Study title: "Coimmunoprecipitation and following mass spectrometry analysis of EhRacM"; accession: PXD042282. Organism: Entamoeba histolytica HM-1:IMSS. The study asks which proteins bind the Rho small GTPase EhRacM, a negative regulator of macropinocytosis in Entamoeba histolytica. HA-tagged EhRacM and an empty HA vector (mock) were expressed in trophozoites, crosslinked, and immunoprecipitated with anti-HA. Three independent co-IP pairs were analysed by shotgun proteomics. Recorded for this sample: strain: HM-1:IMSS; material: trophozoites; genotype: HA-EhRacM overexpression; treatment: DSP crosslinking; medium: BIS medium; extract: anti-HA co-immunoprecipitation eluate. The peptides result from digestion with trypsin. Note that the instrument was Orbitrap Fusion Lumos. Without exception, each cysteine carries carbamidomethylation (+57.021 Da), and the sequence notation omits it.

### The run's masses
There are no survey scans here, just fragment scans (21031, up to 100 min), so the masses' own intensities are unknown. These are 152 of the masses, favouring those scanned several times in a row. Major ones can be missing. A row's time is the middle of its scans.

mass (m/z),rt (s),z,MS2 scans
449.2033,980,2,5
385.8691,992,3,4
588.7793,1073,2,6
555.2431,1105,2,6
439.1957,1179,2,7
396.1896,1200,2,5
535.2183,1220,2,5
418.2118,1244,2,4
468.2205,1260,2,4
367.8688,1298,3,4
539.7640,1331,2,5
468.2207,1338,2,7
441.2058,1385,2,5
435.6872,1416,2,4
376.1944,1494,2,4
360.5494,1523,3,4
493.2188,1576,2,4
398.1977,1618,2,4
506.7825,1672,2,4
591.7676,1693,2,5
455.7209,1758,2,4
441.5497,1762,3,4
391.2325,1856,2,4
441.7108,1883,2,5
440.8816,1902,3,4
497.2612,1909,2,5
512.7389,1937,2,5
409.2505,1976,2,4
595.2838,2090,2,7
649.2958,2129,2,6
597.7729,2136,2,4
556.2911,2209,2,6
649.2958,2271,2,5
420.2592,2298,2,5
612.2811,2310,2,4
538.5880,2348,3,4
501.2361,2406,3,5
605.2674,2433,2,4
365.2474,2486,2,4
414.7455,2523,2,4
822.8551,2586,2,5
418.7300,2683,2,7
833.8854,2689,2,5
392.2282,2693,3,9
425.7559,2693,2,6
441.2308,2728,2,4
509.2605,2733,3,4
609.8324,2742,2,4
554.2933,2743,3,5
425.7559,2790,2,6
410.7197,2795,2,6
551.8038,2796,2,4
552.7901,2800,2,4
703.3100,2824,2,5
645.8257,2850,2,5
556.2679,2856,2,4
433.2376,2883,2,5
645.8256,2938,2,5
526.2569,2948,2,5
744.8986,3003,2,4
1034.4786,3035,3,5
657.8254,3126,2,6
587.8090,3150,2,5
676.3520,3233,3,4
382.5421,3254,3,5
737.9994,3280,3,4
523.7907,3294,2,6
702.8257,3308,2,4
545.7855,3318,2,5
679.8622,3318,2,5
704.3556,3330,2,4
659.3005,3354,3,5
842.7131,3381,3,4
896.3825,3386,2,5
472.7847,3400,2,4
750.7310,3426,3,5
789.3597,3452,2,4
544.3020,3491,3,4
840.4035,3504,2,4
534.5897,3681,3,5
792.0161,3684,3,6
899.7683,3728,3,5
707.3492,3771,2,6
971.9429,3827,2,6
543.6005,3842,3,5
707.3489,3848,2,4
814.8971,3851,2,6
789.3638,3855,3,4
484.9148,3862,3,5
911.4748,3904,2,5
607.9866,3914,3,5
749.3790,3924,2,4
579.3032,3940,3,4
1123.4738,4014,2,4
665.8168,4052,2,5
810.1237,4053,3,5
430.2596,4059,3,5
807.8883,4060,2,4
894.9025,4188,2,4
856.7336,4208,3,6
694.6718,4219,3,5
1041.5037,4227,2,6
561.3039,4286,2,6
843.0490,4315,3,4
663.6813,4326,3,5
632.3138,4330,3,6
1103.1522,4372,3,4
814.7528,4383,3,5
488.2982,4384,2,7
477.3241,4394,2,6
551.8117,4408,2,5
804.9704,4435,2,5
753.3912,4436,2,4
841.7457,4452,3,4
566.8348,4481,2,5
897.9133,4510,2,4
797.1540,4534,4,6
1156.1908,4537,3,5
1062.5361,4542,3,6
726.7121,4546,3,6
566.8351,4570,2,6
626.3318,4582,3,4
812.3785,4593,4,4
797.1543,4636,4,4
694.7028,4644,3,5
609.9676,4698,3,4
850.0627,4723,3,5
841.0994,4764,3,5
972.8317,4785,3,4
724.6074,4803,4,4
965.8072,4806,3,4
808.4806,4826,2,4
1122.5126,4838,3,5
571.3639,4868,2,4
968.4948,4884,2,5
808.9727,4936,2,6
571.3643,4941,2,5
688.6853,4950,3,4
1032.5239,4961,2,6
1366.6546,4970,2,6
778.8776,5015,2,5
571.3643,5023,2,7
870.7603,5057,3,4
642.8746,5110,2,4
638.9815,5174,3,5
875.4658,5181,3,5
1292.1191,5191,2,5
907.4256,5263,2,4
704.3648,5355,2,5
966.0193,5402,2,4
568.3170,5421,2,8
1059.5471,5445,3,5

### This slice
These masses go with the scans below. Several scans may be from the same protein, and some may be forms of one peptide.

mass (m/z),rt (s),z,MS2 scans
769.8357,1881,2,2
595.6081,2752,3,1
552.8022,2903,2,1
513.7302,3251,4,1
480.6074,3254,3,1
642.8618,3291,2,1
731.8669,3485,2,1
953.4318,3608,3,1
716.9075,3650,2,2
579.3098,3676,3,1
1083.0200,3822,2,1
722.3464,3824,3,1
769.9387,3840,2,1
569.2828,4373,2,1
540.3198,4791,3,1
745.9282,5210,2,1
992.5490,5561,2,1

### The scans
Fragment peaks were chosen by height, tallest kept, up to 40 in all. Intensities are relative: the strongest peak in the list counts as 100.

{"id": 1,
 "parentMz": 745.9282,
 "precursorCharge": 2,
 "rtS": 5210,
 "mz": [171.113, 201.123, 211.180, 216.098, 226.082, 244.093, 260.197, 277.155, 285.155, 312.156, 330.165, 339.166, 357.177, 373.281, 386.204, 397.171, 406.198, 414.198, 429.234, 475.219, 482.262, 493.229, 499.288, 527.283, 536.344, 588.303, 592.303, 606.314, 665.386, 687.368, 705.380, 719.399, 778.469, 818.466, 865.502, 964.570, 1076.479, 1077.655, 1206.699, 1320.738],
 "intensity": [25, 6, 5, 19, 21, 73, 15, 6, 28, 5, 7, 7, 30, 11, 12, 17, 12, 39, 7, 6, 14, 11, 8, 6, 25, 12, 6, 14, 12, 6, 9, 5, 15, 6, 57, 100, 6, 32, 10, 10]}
ID: GINEIVSLEYLLK - 99%
Interpreted peaks:
964.57,y8
244.09,internal-NE
865.50,y7
414.20,b4
1077.66,y9
357.18,internal-INE
285.16,b3
536.34,y4
171.11,b2
226.08,internal-NE-H2O
216.10,internal-NE-CO
397.17,b4-NH3
778.47,y6
260.20,y2
665.39,y5
386.20,a4
406.20,internal-LEY
373.28,y3
493.23,internal-SLEY
1320.74,y11
1206.70,y10
499.29,a5
429.23,internal-EIVS
330.17,internal-SLE
339.17,internal-INE-H2O
277.16,internal-YL
201.12,internal-SL
527.28,b5
312.16,internal-SLE-H2O

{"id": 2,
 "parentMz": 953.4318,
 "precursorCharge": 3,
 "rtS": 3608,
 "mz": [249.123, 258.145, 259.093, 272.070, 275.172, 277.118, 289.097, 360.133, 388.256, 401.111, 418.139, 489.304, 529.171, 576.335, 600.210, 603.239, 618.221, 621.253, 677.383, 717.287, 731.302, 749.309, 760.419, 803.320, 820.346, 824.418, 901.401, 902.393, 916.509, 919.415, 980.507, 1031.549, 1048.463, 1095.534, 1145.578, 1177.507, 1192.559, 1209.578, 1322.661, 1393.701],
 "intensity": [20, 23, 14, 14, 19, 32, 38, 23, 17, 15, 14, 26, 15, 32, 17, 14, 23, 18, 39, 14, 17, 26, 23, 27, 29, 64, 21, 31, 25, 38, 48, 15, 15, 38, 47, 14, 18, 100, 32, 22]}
ID: FENTEQAVEECQAINDGVM[+15.9949]TSTLQK - 99%
Interpreted peaks:
1209.58,y11
824.42,y7
980.51,y9
1145.58,y11-CH4SO
677.38,y6
919.42,b8
1095.53,y10
289.10,internal-CQ
1322.66,y12
576.34,y5
277.12,b2
902.39,b8-NH3
820.35,b7
803.32,b7-NH3
489.30,y4
749.31,b6
916.51,y9-CH4SO
760.42,y7-CH4SO
360.13,internal-CQA
258.15,y2-NH3
1393.70,y13
901.40,b8-H2O
249.12,a2
275.17,y2
621.25,b5
1192.56,y11-NH3
388.26,y3
731.30,b6-H2O
1048.46,b9
603.24,b5-H2O
259.09,internal-EE
418.14,internal-ECQ
1177.51,b10

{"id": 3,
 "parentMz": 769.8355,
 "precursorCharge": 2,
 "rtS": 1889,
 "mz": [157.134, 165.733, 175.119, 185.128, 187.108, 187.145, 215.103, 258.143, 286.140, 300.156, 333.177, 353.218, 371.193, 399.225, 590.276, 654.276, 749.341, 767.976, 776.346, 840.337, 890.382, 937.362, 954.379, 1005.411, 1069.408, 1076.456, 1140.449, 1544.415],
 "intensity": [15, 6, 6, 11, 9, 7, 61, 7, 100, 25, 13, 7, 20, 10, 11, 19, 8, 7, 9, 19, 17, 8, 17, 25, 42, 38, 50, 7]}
ID: VDALADNADSSM[+15.9949]GEK - 99%
Interpreted peaks:
286.14,b3
215.10,b2
1140.45,y11
1069.41,y10
1076.46,y11-CH4SO
300.16,internal-DAL
1005.41,y10-CH4SO
371.19,internal-DALA
654.28,y6
840.34,y8
890.38,y9-CH4SO
954.38,y9
157.13,internal-AL-CO
333.18,y3
590.28,y6-CH4SO
185.13,internal-AL
399.23,b4
187.11,a2
776.35,y8-CH4SO
937.36,y9-NH3
258.14,a3

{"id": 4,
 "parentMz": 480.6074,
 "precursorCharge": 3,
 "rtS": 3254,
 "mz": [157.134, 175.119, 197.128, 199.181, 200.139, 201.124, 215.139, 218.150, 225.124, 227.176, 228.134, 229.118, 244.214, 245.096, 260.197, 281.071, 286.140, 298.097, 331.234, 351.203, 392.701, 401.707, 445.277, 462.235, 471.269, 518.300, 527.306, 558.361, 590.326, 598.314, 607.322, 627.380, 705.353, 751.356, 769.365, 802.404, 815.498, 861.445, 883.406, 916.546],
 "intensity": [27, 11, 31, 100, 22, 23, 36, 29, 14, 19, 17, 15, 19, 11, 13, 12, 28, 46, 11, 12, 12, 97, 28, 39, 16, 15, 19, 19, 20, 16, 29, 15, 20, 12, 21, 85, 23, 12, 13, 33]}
ID: LICHTGSLINLAK - 99%
Interpreted peaks:
199.18,a2
916.55,y9
607.32,y11(2+)
218.15,y2
445.28,y4
815.50,y8
201.12,y2-NH3
200.14,y2-H2O
769.37,b7
227.18,b2
527.31,y10(2+)
558.36,y5
598.31,y11-H2O(2+)
518.30,y10-H2O(2+)
751.36,b7-H2O
331.23,y3

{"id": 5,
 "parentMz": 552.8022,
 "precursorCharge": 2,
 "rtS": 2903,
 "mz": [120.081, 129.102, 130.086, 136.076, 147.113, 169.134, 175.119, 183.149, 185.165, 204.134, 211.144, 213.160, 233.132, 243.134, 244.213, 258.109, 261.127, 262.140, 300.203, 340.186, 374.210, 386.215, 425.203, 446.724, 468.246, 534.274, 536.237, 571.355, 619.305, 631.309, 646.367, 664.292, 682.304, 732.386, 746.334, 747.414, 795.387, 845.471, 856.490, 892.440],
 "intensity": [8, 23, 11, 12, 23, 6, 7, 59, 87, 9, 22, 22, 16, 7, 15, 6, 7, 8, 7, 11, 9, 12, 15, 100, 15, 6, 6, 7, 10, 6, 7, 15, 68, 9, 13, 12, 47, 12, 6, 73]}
ID: LVPIEQYDK - 99%
Interpreted peaks:
446.72,y7(2+)
185.17,a2
892.44,y7
682.30,y5
183.15,internal-PI-CO
795.39,y6
129.10,y1-H2O
147.11,y1
211.14,internal-PI
213.16,b2
664.29,y5-H2O
468.25,internal-PIEQ
425.20,y3
746.33,internal-PIEQYD
136.08,imm. Y
340.19,internal-PIE
130.09,y1-NH3
262.14,y2
243.13,internal-IE
536.24,y4-NH3
631.31,internal-PIEQY
258.11,internal-EQ
Looks chimeric with: M[+15.9949]ILIGDSGVGK (2+), giving y2 204.13, b2 261.13, b3 374.21, y7 619.31, y8 732.39, y9 845.47

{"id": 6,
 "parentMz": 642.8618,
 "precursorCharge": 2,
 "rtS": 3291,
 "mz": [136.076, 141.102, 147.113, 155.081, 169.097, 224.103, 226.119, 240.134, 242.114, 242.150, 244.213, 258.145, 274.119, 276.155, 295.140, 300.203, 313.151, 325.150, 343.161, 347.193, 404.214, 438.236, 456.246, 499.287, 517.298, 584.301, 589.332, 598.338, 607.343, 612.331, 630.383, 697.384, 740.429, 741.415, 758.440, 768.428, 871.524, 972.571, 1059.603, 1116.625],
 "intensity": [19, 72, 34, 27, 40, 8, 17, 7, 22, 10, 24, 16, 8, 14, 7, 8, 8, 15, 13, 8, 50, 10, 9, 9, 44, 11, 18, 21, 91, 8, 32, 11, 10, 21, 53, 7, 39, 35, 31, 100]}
ID: APGSTIQILGAEK - 99%
Interpreted peaks:
1116.63,y11
607.34,y12(2+)
141.10,a2
758.44,y7
404.21,y4
517.30,y5
169.10,b2
871.52,y8
972.57,y9
147.11,y1
630.38,y6
1059.60,y10
155.08,internal-PG
242.11,internal-PGS
598.34,y12-H2O(2+)
741.42,y7-NH3
226.12,b3
258.15,y2-H2O
276.16,y2
343.16,internal-PGST
584.30,internal-PGSTIQ
740.43,y7-H2O
242.15,internal-IQ
456.25,internal-PGSTI
499.29,y5-H2O
347.19,y3
313.15,b4
224.10,internal-PGS-H2O
295.14,b4-H2O
768.43,b8

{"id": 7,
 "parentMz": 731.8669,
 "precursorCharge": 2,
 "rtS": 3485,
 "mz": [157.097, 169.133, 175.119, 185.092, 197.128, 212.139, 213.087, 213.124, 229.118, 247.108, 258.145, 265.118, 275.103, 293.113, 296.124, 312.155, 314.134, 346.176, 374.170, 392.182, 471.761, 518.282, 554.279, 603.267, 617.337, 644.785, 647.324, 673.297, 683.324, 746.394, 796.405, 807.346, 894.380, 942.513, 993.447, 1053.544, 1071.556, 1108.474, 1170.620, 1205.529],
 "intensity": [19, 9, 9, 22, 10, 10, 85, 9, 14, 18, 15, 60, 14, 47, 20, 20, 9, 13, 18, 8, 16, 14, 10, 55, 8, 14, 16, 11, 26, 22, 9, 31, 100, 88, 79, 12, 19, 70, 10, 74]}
ID: EYVEPVVEEEIK - 99%
Interpreted peaks:
942.51,y8
265.12,a2
293.11,b2
683.32,internal-PVVEEE
746.39,y6
1071.56,y9
374.17,b3-H2O
471.76,y8(2+)
647.32,y5
275.10,b2-H2O
518.28,y4
1053.54,y9-H2O
1170.62,y10
554.28,internal-PVVEE
392.18,b3

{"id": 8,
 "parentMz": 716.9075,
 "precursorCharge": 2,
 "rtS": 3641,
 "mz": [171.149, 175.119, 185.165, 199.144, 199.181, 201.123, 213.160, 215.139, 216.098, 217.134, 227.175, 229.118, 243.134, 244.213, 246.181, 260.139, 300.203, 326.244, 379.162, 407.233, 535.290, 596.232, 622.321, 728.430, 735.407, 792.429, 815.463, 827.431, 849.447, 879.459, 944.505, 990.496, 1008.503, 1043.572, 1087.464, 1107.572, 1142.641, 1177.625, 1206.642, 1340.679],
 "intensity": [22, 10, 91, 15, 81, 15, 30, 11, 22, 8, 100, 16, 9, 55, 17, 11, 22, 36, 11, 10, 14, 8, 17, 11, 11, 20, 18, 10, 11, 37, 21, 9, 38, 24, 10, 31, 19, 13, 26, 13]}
ID: LIVVESGLSQM[+15.9949]IK - 99%
Interpreted peaks:
227.18,b2
185.17,internal-IV-CO
199.18,a2
1008.50,y9
879.46,y8
326.24,b3
1107.57,y10
213.16,internal-IV
1206.64,y11
1043.57,y10-CH4SO
216.10,internal-SQ
171.15,internal-VV-CO
944.51,y9-CH4SO
792.43,y7
1142.64,y11-CH4SO
815.46,y8-CH4SO
622.32,y5
229.12,internal-VE
199.14,internal-VV
201.12,internal-LS
535.29,y4
728.43,y7-CH4SO
735.41,y6
407.23,y3
990.50,y9-H2O

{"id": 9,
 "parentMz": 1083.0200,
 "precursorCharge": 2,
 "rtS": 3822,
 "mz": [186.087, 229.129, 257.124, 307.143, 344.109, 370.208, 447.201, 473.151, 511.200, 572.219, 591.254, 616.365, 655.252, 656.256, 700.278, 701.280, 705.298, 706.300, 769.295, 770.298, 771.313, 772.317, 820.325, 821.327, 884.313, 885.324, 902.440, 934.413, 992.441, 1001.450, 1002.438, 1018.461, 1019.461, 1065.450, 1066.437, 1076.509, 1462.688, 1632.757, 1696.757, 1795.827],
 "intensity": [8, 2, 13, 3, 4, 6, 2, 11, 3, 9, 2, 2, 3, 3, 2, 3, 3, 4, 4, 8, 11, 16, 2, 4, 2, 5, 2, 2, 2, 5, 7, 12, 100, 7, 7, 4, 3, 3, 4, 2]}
ID: NAAIVSM[+15.9949]GSEISEEDLENIK - 90%
Interpreted peaks:
257.12,b3
186.09,b2
370.21,b4
1076.51,y9
1696.76,y15
1462.69,y13
1632.76,y15-CH4SO
1795.83,y16
229.13,a3
616.37,y5

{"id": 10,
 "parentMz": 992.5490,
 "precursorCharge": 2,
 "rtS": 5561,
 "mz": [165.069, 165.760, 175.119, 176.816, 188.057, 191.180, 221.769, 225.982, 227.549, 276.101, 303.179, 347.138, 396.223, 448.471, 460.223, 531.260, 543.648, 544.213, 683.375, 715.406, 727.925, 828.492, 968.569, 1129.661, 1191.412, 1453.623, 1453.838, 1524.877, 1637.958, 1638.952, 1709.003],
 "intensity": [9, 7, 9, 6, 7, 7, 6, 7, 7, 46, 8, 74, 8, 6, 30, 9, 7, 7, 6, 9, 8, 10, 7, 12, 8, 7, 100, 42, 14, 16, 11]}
ID: M[+15.9949]QAIAPNLSTLLGELIGAR - 99%
Interpreted peaks:
1453.84,y14
347.14,b3
276.10,b2
1524.88,y15
460.22,b4
1638.95,y16 isotope
1637.96,y16
1129.66,y11
1709.00,y17
828.49,y8
715.41,y7
175.12,y1
531.26,b5
396.22,b4-CH4SO
303.18,y3

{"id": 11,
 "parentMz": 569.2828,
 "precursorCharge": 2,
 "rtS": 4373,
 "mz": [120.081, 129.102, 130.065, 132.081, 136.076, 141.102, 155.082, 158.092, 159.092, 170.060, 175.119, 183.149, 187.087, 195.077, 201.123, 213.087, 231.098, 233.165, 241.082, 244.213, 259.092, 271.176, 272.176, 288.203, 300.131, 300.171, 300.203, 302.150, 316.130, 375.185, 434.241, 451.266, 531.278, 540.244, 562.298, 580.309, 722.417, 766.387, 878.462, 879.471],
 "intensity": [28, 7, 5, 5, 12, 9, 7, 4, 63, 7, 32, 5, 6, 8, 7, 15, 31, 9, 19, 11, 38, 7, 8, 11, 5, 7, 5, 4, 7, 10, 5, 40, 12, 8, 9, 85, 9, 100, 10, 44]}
ID: EELWEYLR - 99%
Interpreted peaks:
766.39,y5
580.31,y4
159.09,imm. W
879.47,y6
451.27,y3
259.09,b2
175.12,y1
231.10,a2
241.08,b2-H2O
136.08,imm. Y
288.20,y2
375.19,y5-NH3(2+)
562.30,y4-H2O
272.18,internal-LW-CO
540.24,b4-H2O
316.13,internal-WE
271.18,y2-NH3
300.17,internal-LW
434.24,y3-NH3
158.09,y1-NH3

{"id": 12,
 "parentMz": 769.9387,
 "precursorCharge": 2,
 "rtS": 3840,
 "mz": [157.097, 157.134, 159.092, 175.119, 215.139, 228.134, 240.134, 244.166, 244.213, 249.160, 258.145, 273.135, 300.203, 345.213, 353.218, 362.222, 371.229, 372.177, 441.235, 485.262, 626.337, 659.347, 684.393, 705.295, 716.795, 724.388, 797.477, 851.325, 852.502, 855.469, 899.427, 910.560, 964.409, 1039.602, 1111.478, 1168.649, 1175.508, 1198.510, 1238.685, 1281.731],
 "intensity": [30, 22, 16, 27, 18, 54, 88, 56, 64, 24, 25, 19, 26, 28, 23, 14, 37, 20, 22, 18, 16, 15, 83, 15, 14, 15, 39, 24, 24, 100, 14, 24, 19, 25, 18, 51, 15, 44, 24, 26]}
ID: EKIEEIIPEITPK - 99%
Interpreted peaks:
240.13,b2-H2O
684.39,y6
244.17,y2
1168.65,y10
797.48,y7
371.23,b3
345.21,y3
1281.73,y11
258.15,b2
1039.60,y9
910.56,y8
353.22,b3-H2O
441.24,internal-PEIT
372.18,internal-IEE
485.26,internal-IEEI
215.14,internal-IT
724.39,b6-H2O
Looks chimeric with: GVAISFIDTDEDEK (2+), giving b2 157.10, b3 228.13, y7 851.33, y8 964.41, y9 1111.48, y10 1198.51

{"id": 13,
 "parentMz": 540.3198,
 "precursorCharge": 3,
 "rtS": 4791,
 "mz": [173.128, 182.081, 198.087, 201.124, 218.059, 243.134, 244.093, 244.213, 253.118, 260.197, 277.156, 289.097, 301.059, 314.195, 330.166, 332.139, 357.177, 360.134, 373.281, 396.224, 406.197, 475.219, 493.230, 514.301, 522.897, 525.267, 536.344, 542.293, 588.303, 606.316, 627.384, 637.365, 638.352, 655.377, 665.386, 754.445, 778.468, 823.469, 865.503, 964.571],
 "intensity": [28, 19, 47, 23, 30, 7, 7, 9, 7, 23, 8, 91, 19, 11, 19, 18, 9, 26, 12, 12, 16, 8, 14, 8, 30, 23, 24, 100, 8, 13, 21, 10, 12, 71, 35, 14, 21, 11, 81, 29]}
Compared with scan 1, the neutral mass is about 128.10 Da heavier. Recurring here: that scan's y2, y3, y4, y5, y6, y7 and y8. Moved by the same mass: scan 1's b4 to 542.29 (b5 here), b5 to 655.38 (b6 here).
ID: KGINEIVSLEYLLK - 99%
Interpreted peaks:
542.29,b5
865.50,y7
655.38,b6
665.39,y5
964.57,y8
173.13,internal-SL-CO
536.34,y4
525.27,b5-NH3
201.12,internal-SL
260.20,y2
627.38,a6
778.47,y6
330.17,internal-SLE
406.20,internal-LEY
754.45,b7
493.23,internal-SLEY
396.22,b4-NH3
373.28,y3
638.35,b6-NH3
823.47,b8-H2O
637.37,b6-H2O
357.18,internal-INE
277.16,internal-YL
514.30,a5
244.09,internal-NE
243.13,internal-EI

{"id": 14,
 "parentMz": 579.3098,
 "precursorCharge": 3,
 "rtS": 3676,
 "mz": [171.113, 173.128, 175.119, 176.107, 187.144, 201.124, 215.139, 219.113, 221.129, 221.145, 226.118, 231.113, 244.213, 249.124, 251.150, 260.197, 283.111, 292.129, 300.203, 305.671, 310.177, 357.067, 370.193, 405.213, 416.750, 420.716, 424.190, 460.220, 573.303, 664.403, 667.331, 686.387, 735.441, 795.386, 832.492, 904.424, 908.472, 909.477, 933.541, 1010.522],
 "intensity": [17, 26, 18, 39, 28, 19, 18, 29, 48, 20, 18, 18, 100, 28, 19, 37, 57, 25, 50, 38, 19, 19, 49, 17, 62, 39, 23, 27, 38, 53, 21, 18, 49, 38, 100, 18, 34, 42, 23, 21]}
ID: M[+15.9949]YILHETPAGYALIK - 99%
Interpreted peaks:
832.49,y8
416.75,y8(2+)
283.11,a2
664.40,y6
735.44,y7
573.30,precursor-H2O(3+)
260.20,y2
187.14,y3(2+)
460.22,internal-PAGYA
292.13,internal-AGY
933.54,y9
424.19,b3
904.42,b7
226.12,internal-PAG
405.21,internal-GYAL

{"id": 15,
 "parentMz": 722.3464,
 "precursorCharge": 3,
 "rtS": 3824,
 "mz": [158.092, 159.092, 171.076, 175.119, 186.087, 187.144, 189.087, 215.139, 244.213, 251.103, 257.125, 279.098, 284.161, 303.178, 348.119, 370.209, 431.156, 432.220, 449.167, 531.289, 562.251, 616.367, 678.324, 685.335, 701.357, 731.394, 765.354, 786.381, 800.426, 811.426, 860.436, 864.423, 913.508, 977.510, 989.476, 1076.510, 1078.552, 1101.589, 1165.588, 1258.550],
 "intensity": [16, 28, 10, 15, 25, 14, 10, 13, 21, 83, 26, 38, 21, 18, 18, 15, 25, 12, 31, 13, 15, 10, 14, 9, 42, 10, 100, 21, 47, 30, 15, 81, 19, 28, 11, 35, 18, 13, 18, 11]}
Same neutral mass as scan 9, in a different charge state and at about the same time. Shared peaks include scan 9's b2, b3, b4, y5 and y9.
ID: NAAIVSM[+15.9949]GSEISEEDLENIK - 90%
Interpreted peaks:
1076.51,y9
257.13,b3
186.09,b2
158.09,a2
860.44,y7
370.21,b4
989.48,y8
731.39,y6
616.37,y5
685.34,b7-H2O

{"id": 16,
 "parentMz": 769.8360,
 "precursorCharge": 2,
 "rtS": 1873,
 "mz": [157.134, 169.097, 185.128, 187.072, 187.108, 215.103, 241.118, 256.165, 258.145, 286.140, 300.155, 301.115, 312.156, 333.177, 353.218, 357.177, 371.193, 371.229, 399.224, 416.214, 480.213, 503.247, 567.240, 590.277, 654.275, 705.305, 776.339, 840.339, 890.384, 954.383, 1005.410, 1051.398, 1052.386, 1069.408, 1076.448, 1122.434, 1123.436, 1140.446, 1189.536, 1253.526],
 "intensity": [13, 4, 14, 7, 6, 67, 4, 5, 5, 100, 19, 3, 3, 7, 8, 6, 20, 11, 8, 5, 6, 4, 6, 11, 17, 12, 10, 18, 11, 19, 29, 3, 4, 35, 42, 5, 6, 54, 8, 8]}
The same precursor as scan 3 and at about the same time. The peaks in common include scan 3's b3, b4, y3, y6, y8, y9, y10 and y11.
ID: VDALADNADSSM[+15.9949]GEK - 99%
Interpreted peaks:
286.14,b3
215.10,b2
1140.45,y11
1076.45,y11-CH4SO
1069.41,y10
1005.41,y10-CH4SO
371.19,internal-DALA
300.16,internal-DAL
954.38,y9
840.34,y8
654.28,y6
185.13,internal-AL
157.13,internal-AL-CO
705.31,y7-CH4SO
371.23,a4
890.38,y9-CH4SO
590.28,y6-CH4SO
776.34,y8-CH4SO
1253.53,y12
399.22,b4
1189.54,y12-CH4SO
187.07,internal-DA
333.18,y3
1123.44,y11-H2O isotope
480.21,y4
187.11,a2
567.24,y5
256.17,internal-ALA
258.15,a3
1122.43,y11-H2O
416.21,y4-CH4SO
503.25,y5-CH4SO
1052.39,y10-NH3
301.12,internal-ADN
1051.40,y10-H2O

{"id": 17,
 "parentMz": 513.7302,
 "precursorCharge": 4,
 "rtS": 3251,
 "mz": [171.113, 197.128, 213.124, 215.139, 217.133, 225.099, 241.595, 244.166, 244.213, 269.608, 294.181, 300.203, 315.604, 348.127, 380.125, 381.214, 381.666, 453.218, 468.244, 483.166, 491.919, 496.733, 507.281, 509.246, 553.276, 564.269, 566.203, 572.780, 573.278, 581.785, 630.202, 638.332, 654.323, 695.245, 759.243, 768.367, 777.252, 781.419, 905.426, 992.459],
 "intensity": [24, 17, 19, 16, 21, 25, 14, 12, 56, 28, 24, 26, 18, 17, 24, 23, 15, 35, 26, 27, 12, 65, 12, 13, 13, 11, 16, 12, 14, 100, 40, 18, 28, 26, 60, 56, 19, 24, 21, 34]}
ID: EM[+15.9949]HSM[+15.9949]ELGLSHNWSSFK - 99%
Interpreted peaks:
581.79,y10(2+)
496.73,y8(2+)
759.24,b6-H2O
768.37,y6
630.20,b5-H2O
453.22,y7(2+)
992.46,y8
654.32,y5
483.17,b4-H2O
468.24,y4
225.10,internal-HS
171.11,internal-LG
294.18,y2
380.13,b6-H2O(2+)
381.21,y3
905.43,y7
777.25,b6
638.33,y11(2+)
315.60,b5-H2O(2+)
573.28,y10-NH3(2+)
553.28,y9(2+)
572.78,y10-H2O(2+)

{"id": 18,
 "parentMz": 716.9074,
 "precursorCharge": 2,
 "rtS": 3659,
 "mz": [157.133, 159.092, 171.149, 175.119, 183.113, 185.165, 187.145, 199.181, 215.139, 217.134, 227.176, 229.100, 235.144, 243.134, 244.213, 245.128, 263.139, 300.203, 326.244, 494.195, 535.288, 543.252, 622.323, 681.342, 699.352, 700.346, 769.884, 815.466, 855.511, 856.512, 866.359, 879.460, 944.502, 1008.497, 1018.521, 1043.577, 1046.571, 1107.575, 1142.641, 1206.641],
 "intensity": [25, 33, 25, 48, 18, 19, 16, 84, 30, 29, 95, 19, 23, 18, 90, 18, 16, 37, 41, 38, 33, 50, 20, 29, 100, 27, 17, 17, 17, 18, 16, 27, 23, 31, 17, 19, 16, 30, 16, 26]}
The same precursor as scan 8 and at about the same time. The peaks in common include that scan's b2, b3, y4, y5, y8, y9, y10 and y11.
ID: LIVVESGLSQM[+15.9949]IK - 99%
Interpreted peaks:
227.18,b2
199.18,a2
326.24,b3
535.29,y4
1008.50,y9
1107.58,y10
879.46,y8
1206.64,y11
944.50,y9-CH4SO
622.32,y5
1043.58,y10-CH4SO
815.47,y8-CH4SO
1142.64,y11-CH4SO

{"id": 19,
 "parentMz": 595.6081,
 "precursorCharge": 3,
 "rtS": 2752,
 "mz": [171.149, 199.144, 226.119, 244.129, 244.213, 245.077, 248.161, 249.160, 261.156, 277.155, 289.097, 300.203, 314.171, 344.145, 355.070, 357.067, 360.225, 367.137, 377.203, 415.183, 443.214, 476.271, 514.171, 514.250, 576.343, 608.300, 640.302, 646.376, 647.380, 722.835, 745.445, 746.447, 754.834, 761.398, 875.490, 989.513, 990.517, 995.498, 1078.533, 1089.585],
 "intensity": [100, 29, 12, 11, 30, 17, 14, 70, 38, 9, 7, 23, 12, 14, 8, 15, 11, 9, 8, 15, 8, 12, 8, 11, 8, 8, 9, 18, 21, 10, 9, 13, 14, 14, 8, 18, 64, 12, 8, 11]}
ID: YINDHM[+15.9949]AYCQLVNK - 90%
Interpreted peaks:
249.16,a2
261.16,y2
761.40,y6
754.83,y12(2+)
995.50,y8
360.23,y3
244.13,y2-NH3
722.84,y12-CH4SO(2+)
640.30,y10(2+)
277.16,b2
367.14,internal-NDH
1078.53,y9-CH4SO
608.30,y10-CH4SO(2+)
514.17,internal-NDHM[+15.9949]
Looks chimeric with: VVDEVAVVETK (2+), giving b2 199.14, y2 248.16, b3 314.17, y3 377.20, b4 443.21, y4 476.27, y6 646.38, y7 745.45, y9 989.51

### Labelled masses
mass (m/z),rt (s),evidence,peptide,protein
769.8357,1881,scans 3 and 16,VDALADNADSSM[+15.9949]GEK,"SnoRNA binding protein, putative (C4MAW3)"
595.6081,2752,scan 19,YINDHM[+15.9949]AYCQLVNK,"SnoRNA binding protein, putative (C4MAW3)"
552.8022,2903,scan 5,LVPIEQYDK,Uncharacterized protein (C4M2G3)
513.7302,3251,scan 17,EM[+15.9949]HSM[+15.9949]ELGLSHNWSSFK,"SnoRNA binding protein, putative (C4MAW3)"
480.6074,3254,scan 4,LICHTGSLINLAK,"SnoRNA binding protein, putative (C4MAW3)"
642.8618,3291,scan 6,APGSTIQILGAEK,"SnoRNA binding protein, putative (C4MAW3)"
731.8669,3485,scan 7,EYVEPVVEEEIK,"SnoRNA binding protein, putative (C4MAW3)"
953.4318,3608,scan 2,FENTEQAVEECQAINDGVM[+15.9949]TSTLQK,"SnoRNA binding protein, putative (C4MAW3)"
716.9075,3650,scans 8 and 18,LIVVESGLSQM[+15.9949]IK,"SnoRNA binding protein, putative (C4MAW3)"
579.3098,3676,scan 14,M[+15.9949]YILHETPAGYALIK,"SnoRNA binding protein, putative (C4MAW3)"
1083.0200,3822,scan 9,NAAIVSM[+15.9949]GSEISEEDLENIK,"SnoRNA binding protein, putative (C4MAW3)"
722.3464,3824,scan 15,NAAIVSM[+15.9949]GSEISEEDLENIK,"SnoRNA binding protein, putative (C4MAW3)"
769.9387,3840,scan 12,EKIEEIIPEITPK,"SnoRNA binding protein, putative (C4MAW3)"
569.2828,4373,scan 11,EELWEYLR,"SnoRNA binding protein, putative (C4MAW3)"
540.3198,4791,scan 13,KGINEIVSLEYLLK,"SnoRNA binding protein, putative (C4MAW3)"
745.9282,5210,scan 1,GINEIVSLEYLLK,"SnoRNA binding protein, putative (C4MAW3)"
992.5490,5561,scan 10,M[+15.9949]QAIAPNLSTLLGELIGAR,"SnoRNA binding protein, putative (C4MAW3)"

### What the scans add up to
- Scans 1, 2, 3, 4, 6, 7, 8, 9, 10, 11, 12, 13, 14, 15, 16, 17, 18 and 19: 15 peptides of SnoRNA binding protein, putative (EHI_183900, C4MAW3). These scans cover residues 1-15, 37-75, 89-101, 123-152, 199-212, 226-257, 271-278, 281-325 and 374-388 of its 503 residues.